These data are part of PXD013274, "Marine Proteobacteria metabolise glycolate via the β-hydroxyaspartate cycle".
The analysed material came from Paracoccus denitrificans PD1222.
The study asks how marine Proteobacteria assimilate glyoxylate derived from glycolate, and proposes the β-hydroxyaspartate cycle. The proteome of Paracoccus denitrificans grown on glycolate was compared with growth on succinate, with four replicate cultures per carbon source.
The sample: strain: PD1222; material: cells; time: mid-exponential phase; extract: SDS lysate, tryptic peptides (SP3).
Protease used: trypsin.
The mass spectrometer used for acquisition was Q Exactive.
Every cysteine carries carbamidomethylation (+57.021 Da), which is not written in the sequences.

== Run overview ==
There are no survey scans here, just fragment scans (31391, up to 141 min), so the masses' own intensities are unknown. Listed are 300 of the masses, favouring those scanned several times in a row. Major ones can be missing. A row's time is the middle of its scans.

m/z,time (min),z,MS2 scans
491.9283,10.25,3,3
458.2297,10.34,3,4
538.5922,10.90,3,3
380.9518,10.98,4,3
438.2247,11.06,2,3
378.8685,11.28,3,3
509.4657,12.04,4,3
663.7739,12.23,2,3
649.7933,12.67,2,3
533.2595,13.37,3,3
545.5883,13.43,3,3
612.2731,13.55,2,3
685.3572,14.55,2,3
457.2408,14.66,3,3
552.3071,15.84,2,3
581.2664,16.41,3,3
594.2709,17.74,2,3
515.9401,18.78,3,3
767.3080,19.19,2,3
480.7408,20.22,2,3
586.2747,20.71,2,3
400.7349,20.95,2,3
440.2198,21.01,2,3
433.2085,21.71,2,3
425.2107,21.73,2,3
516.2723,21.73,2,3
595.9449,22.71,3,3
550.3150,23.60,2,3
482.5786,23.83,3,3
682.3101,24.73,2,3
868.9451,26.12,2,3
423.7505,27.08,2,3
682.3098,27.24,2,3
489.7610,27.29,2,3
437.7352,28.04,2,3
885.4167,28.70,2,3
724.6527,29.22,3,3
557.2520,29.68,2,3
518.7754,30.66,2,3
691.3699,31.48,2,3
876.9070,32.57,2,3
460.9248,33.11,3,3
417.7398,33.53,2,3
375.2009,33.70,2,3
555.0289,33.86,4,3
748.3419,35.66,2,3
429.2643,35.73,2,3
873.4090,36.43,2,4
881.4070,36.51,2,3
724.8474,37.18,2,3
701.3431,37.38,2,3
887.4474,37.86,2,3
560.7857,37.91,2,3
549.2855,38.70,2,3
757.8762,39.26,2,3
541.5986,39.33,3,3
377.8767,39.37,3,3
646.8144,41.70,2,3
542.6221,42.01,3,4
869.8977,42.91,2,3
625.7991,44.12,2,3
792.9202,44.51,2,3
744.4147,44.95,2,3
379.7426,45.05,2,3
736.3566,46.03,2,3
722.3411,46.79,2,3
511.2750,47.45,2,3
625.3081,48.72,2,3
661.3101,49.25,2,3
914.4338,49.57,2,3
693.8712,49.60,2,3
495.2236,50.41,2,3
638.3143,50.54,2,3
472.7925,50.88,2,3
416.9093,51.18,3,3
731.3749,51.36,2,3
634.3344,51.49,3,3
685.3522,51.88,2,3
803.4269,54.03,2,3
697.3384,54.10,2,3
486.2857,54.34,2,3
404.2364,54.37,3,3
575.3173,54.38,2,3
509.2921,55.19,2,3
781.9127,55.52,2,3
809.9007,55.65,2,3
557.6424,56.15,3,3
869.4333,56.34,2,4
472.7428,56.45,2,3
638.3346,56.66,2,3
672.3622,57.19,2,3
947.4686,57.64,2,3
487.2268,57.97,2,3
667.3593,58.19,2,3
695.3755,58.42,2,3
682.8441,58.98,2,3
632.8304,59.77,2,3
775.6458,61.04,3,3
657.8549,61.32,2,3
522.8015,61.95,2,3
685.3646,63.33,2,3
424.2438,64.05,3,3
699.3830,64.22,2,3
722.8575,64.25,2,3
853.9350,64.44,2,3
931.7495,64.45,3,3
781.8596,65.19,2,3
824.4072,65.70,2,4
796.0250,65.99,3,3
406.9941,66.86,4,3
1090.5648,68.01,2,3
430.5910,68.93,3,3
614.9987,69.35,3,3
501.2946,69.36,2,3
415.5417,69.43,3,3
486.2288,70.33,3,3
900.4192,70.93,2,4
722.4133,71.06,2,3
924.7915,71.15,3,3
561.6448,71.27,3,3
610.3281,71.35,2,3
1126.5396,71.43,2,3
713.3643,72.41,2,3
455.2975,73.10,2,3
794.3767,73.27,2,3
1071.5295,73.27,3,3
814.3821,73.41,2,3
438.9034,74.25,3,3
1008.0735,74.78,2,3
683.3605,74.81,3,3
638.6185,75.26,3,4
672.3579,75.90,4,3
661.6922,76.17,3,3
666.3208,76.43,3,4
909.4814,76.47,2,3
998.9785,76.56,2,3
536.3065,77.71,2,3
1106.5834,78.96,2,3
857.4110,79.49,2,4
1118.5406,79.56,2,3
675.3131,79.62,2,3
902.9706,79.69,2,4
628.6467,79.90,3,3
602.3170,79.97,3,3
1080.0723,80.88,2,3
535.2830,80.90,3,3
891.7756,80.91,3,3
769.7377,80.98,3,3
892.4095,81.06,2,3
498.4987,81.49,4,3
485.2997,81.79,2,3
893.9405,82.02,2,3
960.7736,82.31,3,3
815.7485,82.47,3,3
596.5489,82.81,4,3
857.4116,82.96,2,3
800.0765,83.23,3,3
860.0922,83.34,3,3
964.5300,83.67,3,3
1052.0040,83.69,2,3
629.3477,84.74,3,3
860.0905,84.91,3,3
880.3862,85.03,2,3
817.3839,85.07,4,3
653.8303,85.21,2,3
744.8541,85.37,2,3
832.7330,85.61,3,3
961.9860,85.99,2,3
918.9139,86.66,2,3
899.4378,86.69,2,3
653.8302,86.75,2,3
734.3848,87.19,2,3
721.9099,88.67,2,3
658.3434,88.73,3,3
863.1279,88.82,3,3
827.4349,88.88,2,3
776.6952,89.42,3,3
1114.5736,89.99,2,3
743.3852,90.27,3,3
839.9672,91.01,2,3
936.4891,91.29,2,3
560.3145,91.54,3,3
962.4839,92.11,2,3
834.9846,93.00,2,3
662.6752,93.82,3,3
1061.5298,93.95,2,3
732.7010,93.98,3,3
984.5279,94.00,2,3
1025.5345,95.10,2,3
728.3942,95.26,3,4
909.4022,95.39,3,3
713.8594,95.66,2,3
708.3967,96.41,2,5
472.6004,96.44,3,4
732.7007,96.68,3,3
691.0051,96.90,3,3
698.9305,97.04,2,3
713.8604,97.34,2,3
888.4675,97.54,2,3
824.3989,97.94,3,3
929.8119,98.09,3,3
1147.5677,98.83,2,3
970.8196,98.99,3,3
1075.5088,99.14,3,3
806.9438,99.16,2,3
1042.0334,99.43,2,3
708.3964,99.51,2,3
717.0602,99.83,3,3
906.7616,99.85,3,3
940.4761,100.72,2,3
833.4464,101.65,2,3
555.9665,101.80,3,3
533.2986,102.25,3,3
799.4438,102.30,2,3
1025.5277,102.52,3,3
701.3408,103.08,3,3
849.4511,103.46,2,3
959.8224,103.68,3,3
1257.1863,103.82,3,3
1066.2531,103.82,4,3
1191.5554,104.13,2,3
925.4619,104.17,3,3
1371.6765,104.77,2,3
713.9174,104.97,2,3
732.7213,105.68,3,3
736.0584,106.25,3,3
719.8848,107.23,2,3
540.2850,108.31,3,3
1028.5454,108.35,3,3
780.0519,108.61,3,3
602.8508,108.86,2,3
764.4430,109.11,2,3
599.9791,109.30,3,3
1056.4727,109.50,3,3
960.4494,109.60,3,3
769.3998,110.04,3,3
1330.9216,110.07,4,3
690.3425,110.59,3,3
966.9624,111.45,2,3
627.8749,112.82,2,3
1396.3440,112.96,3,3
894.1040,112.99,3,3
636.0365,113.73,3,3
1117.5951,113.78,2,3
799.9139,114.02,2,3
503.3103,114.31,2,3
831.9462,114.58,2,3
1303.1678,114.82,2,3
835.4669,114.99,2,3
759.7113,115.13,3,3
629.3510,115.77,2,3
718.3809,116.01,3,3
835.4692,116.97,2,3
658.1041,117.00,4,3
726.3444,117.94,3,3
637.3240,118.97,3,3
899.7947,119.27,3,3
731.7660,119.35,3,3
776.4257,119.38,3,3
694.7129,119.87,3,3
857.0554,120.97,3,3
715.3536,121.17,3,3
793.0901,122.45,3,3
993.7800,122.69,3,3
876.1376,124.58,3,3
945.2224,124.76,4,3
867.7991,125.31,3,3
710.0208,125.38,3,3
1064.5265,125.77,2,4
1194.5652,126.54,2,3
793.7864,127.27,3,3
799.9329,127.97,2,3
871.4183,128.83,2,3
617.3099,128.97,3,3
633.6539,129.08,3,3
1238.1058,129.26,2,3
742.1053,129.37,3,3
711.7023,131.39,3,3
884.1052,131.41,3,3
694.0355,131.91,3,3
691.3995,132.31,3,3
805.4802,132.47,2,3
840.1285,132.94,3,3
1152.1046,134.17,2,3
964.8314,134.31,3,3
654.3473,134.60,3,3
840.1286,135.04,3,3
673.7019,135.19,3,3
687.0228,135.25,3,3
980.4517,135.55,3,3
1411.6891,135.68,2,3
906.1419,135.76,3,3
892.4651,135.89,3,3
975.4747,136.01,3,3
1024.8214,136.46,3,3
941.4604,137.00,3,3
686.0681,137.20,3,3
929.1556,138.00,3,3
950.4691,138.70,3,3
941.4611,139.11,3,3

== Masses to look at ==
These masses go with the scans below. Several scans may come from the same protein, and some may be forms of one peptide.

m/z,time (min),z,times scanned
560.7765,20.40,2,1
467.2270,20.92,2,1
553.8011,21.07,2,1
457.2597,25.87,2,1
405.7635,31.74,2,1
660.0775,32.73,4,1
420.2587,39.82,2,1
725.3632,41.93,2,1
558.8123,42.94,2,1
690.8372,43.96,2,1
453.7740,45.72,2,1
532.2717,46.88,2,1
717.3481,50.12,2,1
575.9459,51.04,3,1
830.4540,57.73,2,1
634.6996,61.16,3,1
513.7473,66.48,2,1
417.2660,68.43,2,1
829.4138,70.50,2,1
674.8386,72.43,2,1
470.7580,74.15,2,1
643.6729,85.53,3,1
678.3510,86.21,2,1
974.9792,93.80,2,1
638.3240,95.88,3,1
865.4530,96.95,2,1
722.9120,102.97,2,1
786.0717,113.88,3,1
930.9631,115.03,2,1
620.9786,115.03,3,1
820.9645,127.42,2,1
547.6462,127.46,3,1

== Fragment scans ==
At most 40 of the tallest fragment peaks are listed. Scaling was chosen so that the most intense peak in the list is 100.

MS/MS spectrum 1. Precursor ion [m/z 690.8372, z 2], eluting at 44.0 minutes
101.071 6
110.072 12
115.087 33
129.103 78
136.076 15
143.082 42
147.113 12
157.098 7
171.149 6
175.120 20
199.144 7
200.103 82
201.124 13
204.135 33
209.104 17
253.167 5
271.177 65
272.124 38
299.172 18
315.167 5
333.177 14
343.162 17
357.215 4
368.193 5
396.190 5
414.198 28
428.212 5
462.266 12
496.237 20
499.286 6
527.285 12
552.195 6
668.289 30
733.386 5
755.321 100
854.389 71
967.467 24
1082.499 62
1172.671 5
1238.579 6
Peak annotations: 147.113 is y1; 204.135 is y2; 333.177 is y3; 496.237 is y4; 668.289 is y6; 755.321 is y7; 854.389 is y8; 967.467 is y9; 1082.499 is y10; 1238.579 is y12; 143.082 is b2; 200.103 is b3; 299.172 is b4; 414.198 is b5; 527.285 is b6; 129.103 is y1-H2O; 315.167 is y3-H2O; 396.190 is b5-H2O; 115.087 is a2; 271.177 is a4; 499.286 is a6; 157.098 is internal GV; 272.124 is internal GVD; 343.162 is internal AGVD; 357.215 is internal IVSG; 136.076 is immonium Y
Ranked matches:
1) AAGVDIVSGDYEGK | confident
Source protein: AAA ATPase (Pden_3625, A1B848)

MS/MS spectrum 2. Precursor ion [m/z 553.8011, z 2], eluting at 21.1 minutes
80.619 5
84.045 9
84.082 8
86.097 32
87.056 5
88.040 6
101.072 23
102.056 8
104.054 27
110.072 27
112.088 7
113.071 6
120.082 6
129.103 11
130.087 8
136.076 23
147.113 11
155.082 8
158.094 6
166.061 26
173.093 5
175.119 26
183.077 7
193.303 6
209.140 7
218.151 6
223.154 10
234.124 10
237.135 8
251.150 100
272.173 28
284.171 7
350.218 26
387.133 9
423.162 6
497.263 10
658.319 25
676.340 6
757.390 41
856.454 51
Peak annotations: 175.119 is y1; 272.173 is y2; 658.319 is y6; 757.390 is y7; 856.454 is y8; 497.263 is y9 2+; 251.150 is b2; 350.218 is b3; 158.094 is y1-NH3; 223.154 is a2; 209.140 is internal HV-CO; 237.135 is internal HV; 84.045 is immonium E-H2O; 86.097 is immonium L/I; 102.056 is immonium E; 110.072 is immonium H; 112.088 is immonium R-NH3
Ranked matches:
1) LHVVGAEEPR | confident
Source protein: AAA ATPase (Pden_3625, A1B848)

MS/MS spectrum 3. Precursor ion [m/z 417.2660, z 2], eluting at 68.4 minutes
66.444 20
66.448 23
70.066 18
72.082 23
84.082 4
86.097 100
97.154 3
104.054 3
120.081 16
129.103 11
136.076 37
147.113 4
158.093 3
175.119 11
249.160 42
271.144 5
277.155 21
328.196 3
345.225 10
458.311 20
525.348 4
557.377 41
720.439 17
Peak annotations: 175.119 is y1; 345.225 is y3; 458.311 is y4; 557.377 is y5; 720.439 is y6; 277.155 is b2; 158.093 is y1-NH3; 328.196 is y3-NH3; 249.160 is a2; 72.082 is immonium V; 86.097 is immonium L/I; 136.076 is immonium Y
Ranked matches:
1) IYVLGLR | confident
Source protein: Transcriptional regulator, RpiR family (Pden_3797, A1B8L9)

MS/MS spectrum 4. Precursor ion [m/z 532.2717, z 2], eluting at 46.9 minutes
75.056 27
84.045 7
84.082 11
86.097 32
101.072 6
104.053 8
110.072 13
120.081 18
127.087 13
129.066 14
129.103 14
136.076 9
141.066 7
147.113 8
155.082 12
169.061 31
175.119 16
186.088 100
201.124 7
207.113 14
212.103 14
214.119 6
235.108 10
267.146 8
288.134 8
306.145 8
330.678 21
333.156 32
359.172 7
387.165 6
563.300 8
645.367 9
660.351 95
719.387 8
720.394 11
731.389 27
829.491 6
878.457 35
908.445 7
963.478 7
Peak annotations: 175.119 is y1; 563.300 is y5; 660.351 is y6; 330.678 is y6 2+; 731.389 is y7; 878.457 is y8; 186.088 is b2; 333.156 is b3; 169.061 is b2-NH3; 387.165 is b4-NH3; 127.087 is internal PG-CO; 155.082 is internal PG; 84.045 is immonium Q-NH3; 86.097 is immonium L/I; 101.072 is immonium Q; 104.053 is immonium M; 120.081 is immonium F
Ranked matches:
1) GQFAPGIMSR | confident
Source protein: Cell wall hydrolase, SleB (Pden_1928, A1B3C8)

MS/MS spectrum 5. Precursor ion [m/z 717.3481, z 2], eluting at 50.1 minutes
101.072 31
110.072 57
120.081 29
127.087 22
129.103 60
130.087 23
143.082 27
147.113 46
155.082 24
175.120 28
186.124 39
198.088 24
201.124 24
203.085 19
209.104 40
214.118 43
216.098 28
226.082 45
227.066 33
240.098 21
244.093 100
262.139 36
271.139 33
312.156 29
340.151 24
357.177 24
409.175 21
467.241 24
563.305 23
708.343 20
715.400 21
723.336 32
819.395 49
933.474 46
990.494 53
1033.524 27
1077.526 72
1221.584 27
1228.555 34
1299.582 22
Peak annotations: 147.113 is y1; 262.139 is y2; 563.305 is y5; 723.336 is y6; 933.474 is y8; 467.241 is y8 2+; 990.494 is y9; 1077.526 is y10; 244.093 is b2; 357.177 is b3; 129.103 is y1-H2O; 130.087 is y1-NH3; 819.395 is y7-NH3; 226.082 is b2-H2O; 227.066 is b2-NH3; 340.151 is b3-NH3; 101.072 is a1; 216.098 is a2; 708.343 is precursor-H2O 2+; 127.087 is internal GP-CO; 155.082 is internal GP; 201.124 is internal IS
Ranked matches:
1) QDISGPLCTSIDK | confident
Source protein: Orn/DAP/Arg decarboxylase 2 (Pden_1290, A1B1K1)

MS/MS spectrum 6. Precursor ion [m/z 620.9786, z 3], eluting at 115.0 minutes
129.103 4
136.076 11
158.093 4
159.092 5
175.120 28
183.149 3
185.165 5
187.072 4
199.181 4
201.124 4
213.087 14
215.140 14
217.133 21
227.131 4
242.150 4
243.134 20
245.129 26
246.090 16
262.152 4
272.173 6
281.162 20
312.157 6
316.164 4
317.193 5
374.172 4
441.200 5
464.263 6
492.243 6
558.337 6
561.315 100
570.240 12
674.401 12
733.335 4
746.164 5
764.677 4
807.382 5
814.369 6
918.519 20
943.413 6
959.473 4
Peak annotations: 175.120 is y1; 317.193 is y3; 464.263 is y4; 561.315 is y5; 281.162 is y5 2+; 674.401 is y6; 918.519 is y8; 243.134 is b2; 374.172 is b3; 814.369 is b7; 943.413 is b8; 158.093 is y1-NH3; 215.140 is a2; 213.087 is internal PD; 217.133 is internal PF-CO; 245.129 is internal PF; 312.157 is internal PDV; 316.164 is internal PFA; 441.200 is internal PDVE; 570.240 is internal PDVEE
Ranked matches:
1) IEMPDVEEPFIPFAAR | confident
Source protein: AAA ATPase (Pden_3625, A1B848)

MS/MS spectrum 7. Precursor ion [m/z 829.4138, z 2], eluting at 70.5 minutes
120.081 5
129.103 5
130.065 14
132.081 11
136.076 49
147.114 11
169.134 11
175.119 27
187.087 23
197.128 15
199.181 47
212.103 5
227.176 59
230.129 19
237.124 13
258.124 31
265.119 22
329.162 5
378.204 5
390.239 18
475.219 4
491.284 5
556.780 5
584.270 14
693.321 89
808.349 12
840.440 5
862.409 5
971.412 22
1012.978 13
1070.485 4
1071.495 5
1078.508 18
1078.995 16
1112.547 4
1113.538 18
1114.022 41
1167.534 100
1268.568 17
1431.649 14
Peak annotations: 175.119 is y1; 693.321 is y5; 808.349 is y6; 971.412 is y7; 1070.485 is y8; 1167.534 is y9; 584.270 is y9 2+; 1431.649 is y11; 227.176 is b2; 390.239 is b3; 491.284 is b4; 199.181 is a2; 169.134 is internal PV-CO; 197.128 is internal PV; 237.124 is internal YT-CO; 265.119 is internal YT; 378.204 is internal LYT; 475.219 is internal PVYD; 136.076 is immonium Y; 1071.495 is y8 isotope
Ranked matches:
1) ILYTPVYDPEYER | fairly confident
Source protein: AAA ATPase (Pden_3625, A1B848)

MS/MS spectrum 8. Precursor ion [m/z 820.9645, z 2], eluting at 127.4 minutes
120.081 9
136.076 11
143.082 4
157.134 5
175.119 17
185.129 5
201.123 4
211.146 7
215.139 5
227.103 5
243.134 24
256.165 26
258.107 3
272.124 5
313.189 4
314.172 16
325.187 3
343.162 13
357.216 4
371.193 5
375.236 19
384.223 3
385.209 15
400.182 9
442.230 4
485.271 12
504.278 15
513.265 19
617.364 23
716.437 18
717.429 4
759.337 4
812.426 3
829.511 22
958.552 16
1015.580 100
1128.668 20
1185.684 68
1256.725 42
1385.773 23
Peak annotations: 175.119 is y1; 375.236 is y3; 504.278 is y4; 617.364 is y5; 716.437 is y6; 829.511 is y7; 958.552 is y8; 1015.580 is y9; 1128.668 is y10; 1185.684 is y11; 1256.725 is y12; 1385.773 is y13; 143.082 is b2; 256.165 is b3; 385.209 is b4; 513.265 is b6; 812.426 is b9; 357.216 is a4; 485.271 is a6; 157.134 is internal AI-CO; 185.129 is internal AI; 201.123 is internal SL; 215.139 is internal IE-CO; 243.134 is internal IE; 258.107 is internal EAG; 314.172 is internal AIE; 371.193 is internal IEAG
Ranked matches:
1) AAIEAGLGELVLESLR | confident
Source protein: Orn/DAP/Arg decarboxylase 2 (Pden_1290, A1B1K1)

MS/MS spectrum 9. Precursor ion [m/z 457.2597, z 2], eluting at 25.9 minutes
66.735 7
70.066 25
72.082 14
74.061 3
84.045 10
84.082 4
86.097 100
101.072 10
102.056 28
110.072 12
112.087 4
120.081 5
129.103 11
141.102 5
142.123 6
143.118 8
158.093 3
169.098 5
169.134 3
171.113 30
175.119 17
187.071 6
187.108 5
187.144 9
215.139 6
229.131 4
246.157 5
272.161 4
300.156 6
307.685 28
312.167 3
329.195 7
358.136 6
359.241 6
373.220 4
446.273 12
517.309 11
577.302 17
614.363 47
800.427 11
Peak annotations: 175.119 is y1; 246.157 is y2; 359.241 is y3; 446.273 is y4; 517.309 is y5; 614.363 is y6; 307.685 is y6 2+; 800.427 is y8; 171.113 is b2; 300.156 is b3; 158.093 is y1-NH3; 229.131 is y2-NH3; 143.118 is a2; 272.161 is a3; 141.102 is internal PA-CO; 169.098 is internal PA; 187.071 is internal GE; 70.066 is immonium P; 84.045 is immonium E-H2O; 86.097 is immonium L/I; 102.056 is immonium E; 112.087 is immonium R-NH3
Ranked matches:
1) LGEPASIAR | confident
Source protein: Transcriptional regulator, RpiR family (Pden_3797, A1B8L9)

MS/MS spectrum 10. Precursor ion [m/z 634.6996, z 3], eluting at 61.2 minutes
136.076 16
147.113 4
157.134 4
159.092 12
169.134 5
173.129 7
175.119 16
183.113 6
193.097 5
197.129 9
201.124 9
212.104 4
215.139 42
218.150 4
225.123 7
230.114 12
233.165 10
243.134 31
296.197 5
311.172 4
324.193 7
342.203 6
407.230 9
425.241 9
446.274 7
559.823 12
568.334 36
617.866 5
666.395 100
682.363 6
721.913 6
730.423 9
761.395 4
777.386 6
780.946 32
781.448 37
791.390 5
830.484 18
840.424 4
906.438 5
Peak annotations: 175.119 is y1; 446.274 is y4; 568.334 is y10 2+; 617.866 is y11 2+; 666.395 is y12 2+; 730.423 is y13 2+; 780.946 is y14 2+; 830.484 is y15 2+; 243.134 is b2; 342.203 is b3; 559.823 is y10-NH3 2+; 721.913 is y13-NH3 2+; 225.123 is b2-H2O; 324.193 is b3-H2O; 425.241 is b4-H2O; 215.139 is a2; 169.134 is internal PV-CO; 173.129 is internal VT-CO; 183.113 is internal VT-H2O; 197.129 is internal PV; 201.124 is internal VT; 212.104 is internal TQ-H2O; 230.114 is internal TQ; 781.448 is y14 2+ isotope
Ranked matches:
1) ELVTQPVPPRPIEGITR | confident
Source protein: Cell wall hydrolase, SleB (Pden_1928, A1B3C8)

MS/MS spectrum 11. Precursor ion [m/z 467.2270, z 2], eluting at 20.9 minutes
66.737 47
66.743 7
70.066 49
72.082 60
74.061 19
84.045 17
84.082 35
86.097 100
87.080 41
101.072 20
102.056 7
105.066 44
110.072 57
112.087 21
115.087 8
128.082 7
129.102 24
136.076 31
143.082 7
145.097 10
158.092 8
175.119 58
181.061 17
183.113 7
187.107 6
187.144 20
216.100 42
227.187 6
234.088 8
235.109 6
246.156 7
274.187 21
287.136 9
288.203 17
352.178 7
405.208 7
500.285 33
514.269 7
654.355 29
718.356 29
Peak annotations: 175.119 is y1; 274.187 is y2; 500.285 is y4; 718.356 is y6; 216.100 is b2; 287.136 is b3; 158.092 is y1-NH3; 654.355 is y6-CH4SO; 70.066 is immonium P; 72.082 is immonium V; 84.045 is immonium E-H2O; 101.072 is immonium Q; 102.056 is immonium E; 112.087 is immonium R-NH3
Ranked matches:
1) SQAM[+15.9949]PEVR | confident
Source protein: Cell wall hydrolase, SleB (Pden_1928, A1B3C8)

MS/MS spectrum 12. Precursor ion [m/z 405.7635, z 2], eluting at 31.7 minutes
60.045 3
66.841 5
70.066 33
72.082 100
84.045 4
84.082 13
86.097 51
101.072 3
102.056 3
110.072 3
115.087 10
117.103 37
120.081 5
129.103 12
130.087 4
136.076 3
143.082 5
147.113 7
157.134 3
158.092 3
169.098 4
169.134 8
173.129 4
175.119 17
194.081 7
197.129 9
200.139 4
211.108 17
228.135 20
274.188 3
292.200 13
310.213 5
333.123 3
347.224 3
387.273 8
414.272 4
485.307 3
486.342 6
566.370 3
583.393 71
Peak annotations: 175.119 is y1; 274.188 is y2; 387.273 is y3; 486.342 is y4; 583.393 is y5; 292.200 is y5 2+; 228.135 is b2; 158.092 is y1-NH3; 566.370 is y5-NH3; 211.108 is b2-NH3; 200.139 is a2; 169.134 is internal PV-CO; 197.129 is internal PV; 310.213 is internal PVL; 70.066 is immonium P; 72.082 is immonium V; 84.045 is immonium Q-NH3; 86.097 is immonium L/I; 101.072 is immonium Q
Ranked matches:
1) VQPVLVR | confident
Source protein: Orn/DAP/Arg decarboxylase 2 (Pden_1290, A1B1K1)

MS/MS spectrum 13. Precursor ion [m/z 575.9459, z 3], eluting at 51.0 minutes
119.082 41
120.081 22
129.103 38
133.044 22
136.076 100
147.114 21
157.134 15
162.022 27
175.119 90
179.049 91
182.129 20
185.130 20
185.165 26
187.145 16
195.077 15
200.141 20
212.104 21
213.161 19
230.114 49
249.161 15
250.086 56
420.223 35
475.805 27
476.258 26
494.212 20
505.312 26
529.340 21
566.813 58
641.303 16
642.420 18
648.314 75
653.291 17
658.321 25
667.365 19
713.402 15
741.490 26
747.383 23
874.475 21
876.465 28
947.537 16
Peak annotations: 175.119 is y1; 648.314 is y6; 747.383 is y7; 653.291 is b6
Ranked matches:
1) TEHLDGPAGTVGDGLMR | fairly confident
Source protein: Transcriptional regulator, RpiR family (Pden_3797, A1B8L9)

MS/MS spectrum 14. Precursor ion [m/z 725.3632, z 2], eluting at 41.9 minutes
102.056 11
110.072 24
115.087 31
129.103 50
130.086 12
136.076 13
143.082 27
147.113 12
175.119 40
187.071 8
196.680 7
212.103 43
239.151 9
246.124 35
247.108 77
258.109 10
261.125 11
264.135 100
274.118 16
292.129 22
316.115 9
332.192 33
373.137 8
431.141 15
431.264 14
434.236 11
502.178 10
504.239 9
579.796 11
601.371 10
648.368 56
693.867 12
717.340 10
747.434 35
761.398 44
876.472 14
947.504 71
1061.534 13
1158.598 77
Peak annotations: 147.113 is y1; 332.192 is y3; 431.264 is y4; 601.371 is y6; 761.398 is y7; 947.504 is y9; 1061.534 is y10; 1158.598 is y11; 579.796 is y11 2+; 292.129 is b2; 129.103 is y1-H2O; 130.086 is y1-NH3; 274.118 is b2-H2O; 264.135 is a2; 212.103 is internal PN; 261.125 is internal YP; 136.076 is immonium Y
Ranked matches:
1) QYPNSVCAVVGQK | confident
Source protein: Cell wall hydrolase, SleB (Pden_1928, A1B3C8)
Looks chimeric with: AADDEAEVTLTASR [z=2] - 143.082 is b2; 175.119 is y1; 258.109 is b3; 373.137 is b4; 434.236 is y4; 502.178 is b5; 648.368 is y6; 747.434 is y7

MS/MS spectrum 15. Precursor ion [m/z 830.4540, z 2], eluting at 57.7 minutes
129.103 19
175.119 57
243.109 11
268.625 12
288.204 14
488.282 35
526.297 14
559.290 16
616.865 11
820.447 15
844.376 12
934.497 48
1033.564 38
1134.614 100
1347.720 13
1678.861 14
Peak annotations: 175.119 is y1; 288.204 is y2; 820.447 is y8; 934.497 is y9; 1033.564 is y10; 1134.614 is y11; 1347.720 is y13; 526.297 is b5; 559.290 is y11-NH3 2+; 243.109 is internal QN
Ranked matches:
1) LAQNVTVNSSASSILR | fairly confident
Source protein: Extracellular solute-binding protein (Pden_4911, A1BBS7)

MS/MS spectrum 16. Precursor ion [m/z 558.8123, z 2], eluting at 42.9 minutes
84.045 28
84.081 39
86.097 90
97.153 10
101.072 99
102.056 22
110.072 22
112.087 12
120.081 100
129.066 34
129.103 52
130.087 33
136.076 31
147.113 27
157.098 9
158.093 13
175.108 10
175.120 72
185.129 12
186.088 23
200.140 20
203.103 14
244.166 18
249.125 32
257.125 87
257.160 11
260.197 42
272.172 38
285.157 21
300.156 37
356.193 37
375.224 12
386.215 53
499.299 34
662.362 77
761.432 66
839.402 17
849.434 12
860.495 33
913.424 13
Peak annotations: 175.120 is y1; 386.215 is y4; 499.299 is y5; 662.362 is y6; 761.432 is y7; 860.495 is y8; 129.066 is b2; 257.125 is b3; 356.193 is b4; 158.093 is y1-NH3; 101.072 is a2; 84.045 is immonium Q-NH3; 86.097 is immonium L/I; 112.087 is immonium R-NH3; 136.076 is immonium Y
Ranked matches:
1) GAQVVYLGPGR | confident
Source protein: AAA ATPase (Pden_3625, A1B848)

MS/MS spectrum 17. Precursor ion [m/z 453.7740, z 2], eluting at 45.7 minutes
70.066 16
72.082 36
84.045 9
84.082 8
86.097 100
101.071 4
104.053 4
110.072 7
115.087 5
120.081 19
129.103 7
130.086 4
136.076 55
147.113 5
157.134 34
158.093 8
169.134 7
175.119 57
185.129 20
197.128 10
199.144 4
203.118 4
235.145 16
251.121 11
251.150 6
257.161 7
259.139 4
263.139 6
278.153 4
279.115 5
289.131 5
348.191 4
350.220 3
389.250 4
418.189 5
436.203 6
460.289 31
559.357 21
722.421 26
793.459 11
Peak annotations: 175.119 is y1; 389.250 is y3; 460.289 is y4; 559.357 is y5; 722.421 is y6; 793.459 is y7; 185.129 is b2; 348.191 is b3; 158.093 is y1-NH3; 259.139 is y2-NH3; 157.134 is a2; 235.145 is internal YV-CO; 263.139 is internal YV; 72.082 is immonium V; 86.097 is immonium L/I; 136.076 is immonium Y
Ranked matches:
1) LAYVAITR | confident
Source protein: AAA ATPase (Pden_3625, A1B848)

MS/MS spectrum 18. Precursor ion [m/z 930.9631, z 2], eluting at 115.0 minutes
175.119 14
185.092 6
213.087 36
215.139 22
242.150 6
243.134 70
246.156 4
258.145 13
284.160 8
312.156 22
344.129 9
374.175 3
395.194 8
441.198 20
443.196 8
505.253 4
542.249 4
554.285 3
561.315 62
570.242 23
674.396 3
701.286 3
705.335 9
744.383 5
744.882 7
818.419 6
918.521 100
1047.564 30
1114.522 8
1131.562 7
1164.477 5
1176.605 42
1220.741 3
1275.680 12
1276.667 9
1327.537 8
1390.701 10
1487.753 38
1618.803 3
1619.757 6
The same neutral mass as scan 6, at another charge and at about the same time. Recurring here: that scan's b2, b3, y1, y5, y6 and y8.
Peak annotations: 175.119 is y1; 246.156 is y2; 561.315 is y5; 674.396 is y6; 918.521 is y8; 1047.564 is y9; 1176.605 is y10; 1275.680 is y11; 1390.701 is y12; 1487.753 is y13; 744.383 is y13 2+; 1618.803 is y14; 243.134 is b2; 374.175 is b3; 215.139 is a2; 185.092 is internal PD-CO; 213.087 is internal PD; 312.156 is internal PDV; 344.129 is internal MPD; 441.198 is internal PDVE; 443.196 is internal MPDV; 570.242 is internal PDVEE; 744.882 is y13 2+ isotope
Ranked matches:
1) IEMPDVEEPFIPFAAR | confident
Source protein: AAA ATPase (Pden_3625, A1B848)

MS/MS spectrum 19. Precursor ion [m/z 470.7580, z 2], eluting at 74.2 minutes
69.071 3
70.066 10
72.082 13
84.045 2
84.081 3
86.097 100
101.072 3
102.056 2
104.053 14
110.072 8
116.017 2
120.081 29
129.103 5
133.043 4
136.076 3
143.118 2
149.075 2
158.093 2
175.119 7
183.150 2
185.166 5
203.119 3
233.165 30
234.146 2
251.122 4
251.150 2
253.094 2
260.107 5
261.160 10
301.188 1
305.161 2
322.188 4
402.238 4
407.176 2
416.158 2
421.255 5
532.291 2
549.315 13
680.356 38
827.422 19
Peak annotations: 175.119 is y1; 322.188 is y2; 421.255 is y3; 549.315 is y4; 680.356 is y5; 827.422 is y6; 261.160 is b2; 158.093 is y1-NH3; 305.161 is y2-NH3; 532.291 is y4-NH3; 233.165 is a2; 260.107 is internal MQ; 407.176 is internal FMQ; 72.082 is immonium V; 84.045 is immonium Q-NH3; 86.097 is immonium L/I; 101.072 is immonium Q; 104.053 is immonium M; 120.081 is immonium F
Ranked matches:
1) IFMQVFR | confident
Source protein: Orn/DAP/Arg decarboxylase 2 (Pden_1290, A1B1K1)

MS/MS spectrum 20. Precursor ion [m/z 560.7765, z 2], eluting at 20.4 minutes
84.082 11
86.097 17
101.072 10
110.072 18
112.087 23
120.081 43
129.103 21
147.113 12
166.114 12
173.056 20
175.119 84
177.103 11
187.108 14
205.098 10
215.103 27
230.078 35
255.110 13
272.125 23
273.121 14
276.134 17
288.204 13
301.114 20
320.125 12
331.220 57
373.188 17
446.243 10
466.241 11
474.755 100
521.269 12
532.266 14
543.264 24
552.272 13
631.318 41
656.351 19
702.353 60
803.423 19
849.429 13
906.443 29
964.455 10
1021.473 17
Peak annotations: 175.119 is y1; 631.318 is y5; 702.353 is y6; 849.429 is y7; 906.443 is y8; 1021.473 is y9; 215.103 is b2; 272.125 is b3; 187.108 is a2; 276.134 is internal GFA; 320.125 is internal DGF; 101.072 is immonium Q; 112.087 is immonium R-NH3; 120.081 is immonium F
Ranked matches:
1) VDGFAAQQER | fairly confident
2) GDGAFLNDRR | doubtful
More than one peptide fits the precursor and some of the fragments.
Source protein: Transcriptional regulator, RpiR family (Pden_3797, A1B8L9)

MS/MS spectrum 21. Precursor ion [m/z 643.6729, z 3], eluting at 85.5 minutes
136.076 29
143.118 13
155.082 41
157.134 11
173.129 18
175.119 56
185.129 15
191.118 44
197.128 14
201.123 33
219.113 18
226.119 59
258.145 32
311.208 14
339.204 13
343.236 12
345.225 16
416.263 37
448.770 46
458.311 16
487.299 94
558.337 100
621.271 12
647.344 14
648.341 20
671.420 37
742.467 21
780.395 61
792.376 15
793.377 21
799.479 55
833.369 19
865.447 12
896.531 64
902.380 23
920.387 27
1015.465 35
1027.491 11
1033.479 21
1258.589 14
Peak annotations: 175.119 is y1; 345.225 is y3; 416.263 is y4; 487.299 is y5; 558.337 is y6; 671.420 is y7; 742.467 is y8; 799.479 is y9; 896.531 is y10; 448.770 is y10 2+; 219.113 is b2; 833.369 is b7; 920.387 is b8; 1033.479 is b9; 1258.589 is b12; 902.380 is b8-H2O; 1015.465 is b9-H2O; 191.118 is a2; 155.082 is internal PG; 157.134 is internal AL-CO; 173.129 is internal SI-CO; 185.129 is internal AL; 201.123 is internal SI; 226.119 is internal PGA; 339.204 is internal IPGA; 136.076 is immonium Y
Ranked matches:
1) AFYDQHASIPGALAAAGLR | confident
Source protein: AAA ATPase (Pden_3625, A1B848)

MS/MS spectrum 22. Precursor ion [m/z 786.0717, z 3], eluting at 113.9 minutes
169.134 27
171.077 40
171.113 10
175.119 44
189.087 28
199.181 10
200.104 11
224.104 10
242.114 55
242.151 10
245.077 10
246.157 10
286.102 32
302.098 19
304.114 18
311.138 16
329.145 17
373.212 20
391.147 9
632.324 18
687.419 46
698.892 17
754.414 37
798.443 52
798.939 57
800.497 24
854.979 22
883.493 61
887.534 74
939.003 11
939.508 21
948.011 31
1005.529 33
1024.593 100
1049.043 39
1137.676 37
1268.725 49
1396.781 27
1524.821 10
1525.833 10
Peak annotations: 175.119 is y1; 246.157 is y2; 687.419 is y6; 800.497 is y7; 887.534 is y8; 1024.593 is y9; 1137.676 is y10; 1268.725 is y11; 1396.781 is y12; 698.892 is y12 2+; 798.443 is y14 2+; 854.979 is y15 2+; 883.493 is y16 2+; 948.011 is y17 2+; 1005.529 is y18 2+; 1049.043 is y19 2+; 754.414 is y13-NH3 2+; 939.003 is y17-H2O 2+; 939.508 is y17-NH3 2+; 242.114 is b3-H2O; 329.145 is b4-H2O; 171.077 is internal ST-H2O; 171.113 is internal GL; 189.087 is internal ST; 200.104 is internal AQ; 242.151 is internal LQ; 245.077 is internal DE; 286.102 is internal TSD-H2O; 302.098 is internal DEG; 304.114 is internal TSD; 391.147 is internal STSD; 798.939 is y14 2+ isotope
Ranked matches:
1) ASTSDEGLAQQMLHSLSLQIAR | confident
Source protein: Transcriptional regulator, RpiR family (Pden_3797, A1B8L9)

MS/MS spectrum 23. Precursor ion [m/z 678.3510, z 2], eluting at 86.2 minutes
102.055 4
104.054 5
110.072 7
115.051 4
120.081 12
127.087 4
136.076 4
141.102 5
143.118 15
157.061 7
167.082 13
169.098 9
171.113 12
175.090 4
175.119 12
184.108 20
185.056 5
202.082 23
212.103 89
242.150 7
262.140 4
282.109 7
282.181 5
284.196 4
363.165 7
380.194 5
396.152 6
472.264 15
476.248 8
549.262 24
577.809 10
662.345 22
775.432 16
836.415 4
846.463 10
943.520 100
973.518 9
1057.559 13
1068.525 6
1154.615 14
Peak annotations: 175.119 is y1; 549.262 is y4; 662.345 is y5; 775.432 is y6; 846.463 is y7; 943.520 is y8; 472.264 is y8 2+; 1057.559 is y9; 1154.615 is y10; 577.809 is y10 2+; 202.082 is b2; 185.056 is b2-NH3; 282.109 is b3-NH3; 396.152 is b4-NH3; 141.102 is internal PA-CO; 143.118 is internal LG-CO; 169.098 is internal PA; 171.113 is internal LG; 184.108 is internal NP-CO; 212.103 is internal NP; 282.181 is internal PAL; 284.196 is internal LLG; 380.194 is internal PNPA; 104.054 is immonium M
Ranked matches:
1) SNPNPALLGWMR | confident
Source protein: Orn/DAP/Arg decarboxylase 2 (Pden_1290, A1B1K1)

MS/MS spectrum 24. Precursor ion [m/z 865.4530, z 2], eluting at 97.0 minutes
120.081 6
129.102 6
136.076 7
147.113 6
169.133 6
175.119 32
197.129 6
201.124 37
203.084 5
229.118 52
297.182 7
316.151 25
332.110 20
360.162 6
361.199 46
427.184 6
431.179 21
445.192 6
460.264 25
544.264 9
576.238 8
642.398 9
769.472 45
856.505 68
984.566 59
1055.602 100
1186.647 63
Peak annotations: 175.119 is y1; 361.199 is y2; 460.264 is y3; 769.472 is y6; 856.505 is y7; 984.566 is y8; 1055.602 is y9; 1186.647 is y10; 229.118 is b2; 316.151 is b3; 431.179 is b4; 544.264 is b5; 201.124 is a2; 169.133 is internal PV-CO; 197.129 is internal PV; 203.084 is internal MA; 332.110 is internal ESD; 360.162 is internal DLM; 445.192 is internal ESDL
Ranked matches:
1) VESDLMAQSPVLVWR | confident
Source protein: AAA ATPase (Pden_3625, A1B848)

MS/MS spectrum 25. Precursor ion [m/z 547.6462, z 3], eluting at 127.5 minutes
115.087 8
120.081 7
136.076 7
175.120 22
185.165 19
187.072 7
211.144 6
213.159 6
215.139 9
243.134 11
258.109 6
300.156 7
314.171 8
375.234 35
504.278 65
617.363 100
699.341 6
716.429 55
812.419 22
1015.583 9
The same neutral mass as scan 8, in a different charge state and at about the same time. The peaks in common include that scan's b9, y1, y3, y4, y5, y6 and y9.
Peak annotations: 175.120 is y1; 375.234 is y3; 504.278 is y4; 617.363 is y5; 716.429 is y6; 1015.583 is y9; 812.419 is b9; 115.087 is a2; 185.165 is internal LV-CO; 187.072 is internal GE; 213.159 is internal LV; 215.139 is internal IE-CO; 243.134 is internal IE; 258.109 is internal EAG; 300.156 is internal LGE; 314.171 is internal AIE
Ranked matches:
1) AAIEAGLGELVLESLR | fairly confident
Source protein: Orn/DAP/Arg decarboxylase 2 (Pden_1290, A1B1K1)

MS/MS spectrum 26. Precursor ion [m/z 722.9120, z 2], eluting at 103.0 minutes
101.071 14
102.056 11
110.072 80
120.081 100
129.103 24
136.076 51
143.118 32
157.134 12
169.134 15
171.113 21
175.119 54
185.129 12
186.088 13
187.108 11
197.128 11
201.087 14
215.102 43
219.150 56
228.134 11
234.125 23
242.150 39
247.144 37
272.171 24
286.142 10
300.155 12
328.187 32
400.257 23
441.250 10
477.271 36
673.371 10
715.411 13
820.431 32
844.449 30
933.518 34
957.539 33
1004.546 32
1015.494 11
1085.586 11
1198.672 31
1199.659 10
Peak annotations: 175.119 is y1; 820.431 is y7; 933.518 is y8; 1004.546 is y9; 215.102 is b2; 328.187 is b3; 1199.659 is b11; 187.108 is a2; 136.076 is immonium Y
Ranked matches:
1) DVLLAISINPYAR | fairly confident
Source protein: Transcriptional regulator, RpiR family (Pden_3797, A1B8L9)
Looks chimeric with: FVLQLEAQLIDR [z=2] - 247.144 is b2; 715.411 is y6; 844.449 is y7; 957.539 is y8; 1198.672 is y10

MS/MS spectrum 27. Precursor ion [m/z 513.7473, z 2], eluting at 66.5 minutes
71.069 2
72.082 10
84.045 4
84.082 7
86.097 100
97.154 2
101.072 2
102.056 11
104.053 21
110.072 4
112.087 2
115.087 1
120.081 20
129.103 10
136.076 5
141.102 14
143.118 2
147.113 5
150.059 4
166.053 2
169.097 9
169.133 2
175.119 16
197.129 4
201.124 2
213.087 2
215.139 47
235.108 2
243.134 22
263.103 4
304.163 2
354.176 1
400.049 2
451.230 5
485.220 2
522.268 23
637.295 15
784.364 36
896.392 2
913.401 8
Peak annotations: 175.119 is y1; 304.163 is y2; 451.230 is y3; 522.268 is y4; 637.295 is y5; 784.364 is y6; 913.401 is y7; 243.134 is b2; 215.139 is a2; 235.108 is internal FD-CO; 263.103 is internal FD; 84.045 is immonium E-H2O; 86.097 is immonium L/I; 102.056 is immonium E; 112.087 is immonium R-NH3; 120.081 is immonium F
Ranked matches:
1) LEFDAFER | confident
Source protein: AAA ATPase (Pden_3625, A1B848)

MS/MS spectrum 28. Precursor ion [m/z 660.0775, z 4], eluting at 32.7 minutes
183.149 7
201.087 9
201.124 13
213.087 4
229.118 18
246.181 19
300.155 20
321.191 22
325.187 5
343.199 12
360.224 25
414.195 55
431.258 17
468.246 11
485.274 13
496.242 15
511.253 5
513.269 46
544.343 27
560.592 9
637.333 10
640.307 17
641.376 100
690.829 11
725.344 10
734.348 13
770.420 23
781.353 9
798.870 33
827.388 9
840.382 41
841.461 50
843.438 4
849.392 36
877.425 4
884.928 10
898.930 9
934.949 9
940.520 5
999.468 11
Peak annotations: 641.376 is y6; 321.191 is y6 2+; 770.420 is y7; 841.461 is y8; 940.520 is y9; 640.307 is b12 2+; 690.829 is b13 2+; 734.348 is b14 2+; 798.870 is b15 2+; 849.392 is b16 2+; 898.930 is b17 2+; 725.344 is b14-H2O 2+; 840.382 is b16-H2O 2+; 201.087 is internal EA; 201.124 is internal TV; 300.155 is internal VAE; 325.187 is internal PLN
Ranked matches:
1) AARPEARPEEGDTSETVAEPLNAAR | fairly confident

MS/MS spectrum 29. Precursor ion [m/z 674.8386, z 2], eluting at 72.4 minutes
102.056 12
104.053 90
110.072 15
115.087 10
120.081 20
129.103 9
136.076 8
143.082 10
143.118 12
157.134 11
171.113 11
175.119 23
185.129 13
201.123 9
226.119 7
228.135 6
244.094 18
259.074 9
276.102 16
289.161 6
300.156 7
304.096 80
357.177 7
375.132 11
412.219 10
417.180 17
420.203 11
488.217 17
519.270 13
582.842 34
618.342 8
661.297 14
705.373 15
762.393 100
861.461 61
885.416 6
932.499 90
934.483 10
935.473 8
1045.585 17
Peak annotations: 175.119 is y1; 289.161 is y2; 420.203 is y3; 519.270 is y4; 618.342 is y5; 705.373 is y6; 762.393 is y7; 861.461 is y8; 932.499 is y9; 1045.585 is y10; 304.096 is b3; 417.180 is b4; 488.217 is b5; 276.102 is a3; 143.118 is internal AV-CO; 157.134 is internal IA-CO; 171.113 is internal AV; 185.129 is internal IA; 228.135 is internal AVG; 104.053 is immonium M
Ranked matches:
1) DGMIAVGSVVMNR | confident
Source protein: Cell wall hydrolase, SleB (Pden_1928, A1B3C8)

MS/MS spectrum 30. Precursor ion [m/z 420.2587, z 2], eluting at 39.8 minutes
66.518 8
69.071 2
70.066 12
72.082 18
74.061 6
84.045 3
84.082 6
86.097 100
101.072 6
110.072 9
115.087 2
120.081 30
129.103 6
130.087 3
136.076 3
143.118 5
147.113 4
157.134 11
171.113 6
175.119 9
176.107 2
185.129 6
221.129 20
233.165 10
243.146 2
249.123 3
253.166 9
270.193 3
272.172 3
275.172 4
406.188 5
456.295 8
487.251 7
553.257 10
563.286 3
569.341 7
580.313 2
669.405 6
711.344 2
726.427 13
Peak annotations: 175.119 is y1; 272.172 is y2; 456.295 is y4; 669.405 is y7; 726.427 is y8; 171.113 is b2; 143.118 is a2; 157.134 is internal AL-CO; 185.129 is internal AL; 70.066 is immonium P; 72.082 is immonium V; 86.097 is immonium L/I
Ranked matches:
1) LGGGVALPR | confident
Source protein: Orn/DAP/Arg decarboxylase 2 (Pden_1290, A1B1K1)

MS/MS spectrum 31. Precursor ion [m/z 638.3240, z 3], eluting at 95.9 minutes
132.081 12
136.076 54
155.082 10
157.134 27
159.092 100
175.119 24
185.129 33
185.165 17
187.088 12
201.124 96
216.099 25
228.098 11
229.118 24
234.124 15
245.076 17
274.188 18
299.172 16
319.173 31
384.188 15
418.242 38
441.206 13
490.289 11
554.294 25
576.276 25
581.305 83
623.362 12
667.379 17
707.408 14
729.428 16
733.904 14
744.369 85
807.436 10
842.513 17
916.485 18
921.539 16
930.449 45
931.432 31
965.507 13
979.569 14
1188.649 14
Peak annotations: 175.119 is y1; 319.173 is y3; 418.242 is y4; 581.305 is y5; 744.369 is y6; 930.449 is y7; 384.188 is b4; 441.206 is b5; 554.294 is b6; 667.379 is b7; 807.436 is b9-H2O; 965.507 is b11-H2O; 216.099 is internal GSA; 136.076 is immonium Y; 159.092 is immonium W
Ranked matches:
1) PSAQGLLTGSAWYYVGSR | fairly confident
Looks chimeric with: LANFTGSELHLNIVEVR [z=3] - 185.129 is b2; 274.188 is y2; 299.172 is b3; 729.428 is y6; 842.513 is y7; 979.569 is y8

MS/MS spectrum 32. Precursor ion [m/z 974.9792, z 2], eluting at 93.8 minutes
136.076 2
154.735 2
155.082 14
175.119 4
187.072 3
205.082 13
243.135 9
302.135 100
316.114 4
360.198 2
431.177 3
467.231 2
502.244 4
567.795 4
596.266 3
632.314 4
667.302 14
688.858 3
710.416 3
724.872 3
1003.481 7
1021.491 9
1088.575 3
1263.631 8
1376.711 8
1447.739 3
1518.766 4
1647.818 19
Peak annotations: 205.082 is y2; 302.135 is y3; 431.177 is y4; 467.231 is b4; 596.266 is b5; 667.302 is b6; 1021.491 is b10; 567.795 is b11 2+; 1263.631 is b12; 632.314 is b12 2+; 1376.711 is b13; 688.858 is b13 2+; 1447.739 is b14; 1518.766 is b15; 1647.818 is b16; 187.072 is y2-H2O; 1003.481 is b10-H2O; 502.244 is b10-H2O 2+; 155.082 is internal PG; 243.135 is internal LE
Ranked matches:
1) TDHLEAPASVLELAAEPGE | confident
Source protein: AAA ATPase (Pden_3625, A1B848)

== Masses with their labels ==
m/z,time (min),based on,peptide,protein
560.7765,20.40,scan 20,VDGFAAQQER,"Transcriptional regulator, RpiR family (A1B8L9)"
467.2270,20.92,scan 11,SQAM[+15.9949]PEVR,"Cell wall hydrolase, SleB (A1B3C8)"
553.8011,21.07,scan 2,LHVVGAEEPR,AAA ATPase (A1B848)
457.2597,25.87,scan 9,LGEPASIAR,"Transcriptional regulator, RpiR family (A1B8L9)"
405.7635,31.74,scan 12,VQPVLVR,Orn/DAP/Arg decarboxylase 2 (A1B1K1)
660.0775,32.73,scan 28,AARPEARPEEGDTSETVAEPLNAAR,-
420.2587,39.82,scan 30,LGGGVALPR,Orn/DAP/Arg decarboxylase 2 (A1B1K1)
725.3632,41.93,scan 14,QYPNSVCAVVGQK,"Cell wall hydrolase, SleB (A1B3C8)"
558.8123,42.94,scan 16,GAQVVYLGPGR,AAA ATPase (A1B848)
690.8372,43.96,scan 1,AAGVDIVSGDYEGK,AAA ATPase (A1B848)
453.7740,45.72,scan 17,LAYVAITR,AAA ATPase (A1B848)
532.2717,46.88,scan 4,GQFAPGIMSR,"Cell wall hydrolase, SleB (A1B3C8)"
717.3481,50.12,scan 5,QDISGPLCTSIDK,Orn/DAP/Arg decarboxylase 2 (A1B1K1)
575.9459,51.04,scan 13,TEHLDGPAGTVGDGLMR,"Transcriptional regulator, RpiR family (A1B8L9)"
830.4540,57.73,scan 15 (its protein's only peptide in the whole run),LAQNVTVNSSASSILR,Extracellular solute-binding protein (A1BBS7) (rests on one peptide)
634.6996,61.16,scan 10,ELVTQPVPPRPIEGITR,"Cell wall hydrolase, SleB (A1B3C8)"
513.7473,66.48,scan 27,LEFDAFER,AAA ATPase (A1B848)
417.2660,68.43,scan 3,IYVLGLR,"Transcriptional regulator, RpiR family (A1B8L9)"
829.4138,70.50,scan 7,ILYTPVYDPEYER,AAA ATPase (A1B848)
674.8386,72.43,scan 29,DGMIAVGSVVMNR,"Cell wall hydrolase, SleB (A1B3C8)"
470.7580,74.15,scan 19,IFMQVFR,Orn/DAP/Arg decarboxylase 2 (A1B1K1)
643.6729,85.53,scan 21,AFYDQHASIPGALAAAGLR,AAA ATPase (A1B848)
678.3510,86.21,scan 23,SNPNPALLGWMR,Orn/DAP/Arg decarboxylase 2 (A1B1K1)
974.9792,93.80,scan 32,TDHLEAPASVLELAAEPGE,AAA ATPase (A1B848)
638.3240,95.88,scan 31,PSAQGLLTGSAWYYVGSR,-
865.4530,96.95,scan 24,VESDLMAQSPVLVWR,AAA ATPase (A1B848)
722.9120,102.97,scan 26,DVLLAISINPYAR,"Transcriptional regulator, RpiR family (A1B8L9)"
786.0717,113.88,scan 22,ASTSDEGLAQQMLHSLSLQIAR,"Transcriptional regulator, RpiR family (A1B8L9)"
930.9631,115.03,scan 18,IEMPDVEEPFIPFAAR,AAA ATPase (A1B848)
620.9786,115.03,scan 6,IEMPDVEEPFIPFAAR,AAA ATPase (A1B848)
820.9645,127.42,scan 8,AAIEAGLGELVLESLR,Orn/DAP/Arg decarboxylase 2 (A1B1K1)
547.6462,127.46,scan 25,AAIEAGLGELVLESLR,Orn/DAP/Arg decarboxylase 2 (A1B1K1)

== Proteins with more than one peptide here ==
- Scans 1, 2, 6, 7, 16, 17, 18, 21, 24, 27 and 32: 10 peptides of AAA ATPase (Pden_3625, A1B848). These scans cover residues 67-80, 114-126, 157-175, 271-278, 296-310, 364-374, 381-390, 399-414, 464-471 and 493-511 of its 511 residues.
- Scans 3, 9, 13, 20, 22 and 26: 6 peptides of Transcriptional regulator, RpiR family (Pden_3797, A1B8L9). These scans cover residues 97-137, 151-157, 177-193 and 198-210 of its 305 residues.
- Scans 4, 10, 11, 14 and 29: 5 peptides of Cell wall hydrolase, SleB (Pden_1928, A1B3C8). These scans cover residues 51-63, 68-90, 94-101 and 152-168 of its 169 residues.
- Scans 5, 8, 12, 19, 23, 25 and 30: 6 peptides of Orn/DAP/Arg decarboxylase 2 (Pden_1290, A1B1K1). These scans cover residues 54-65, 106-121, 136-142, 208-214 and 344-365 of its 414 residues.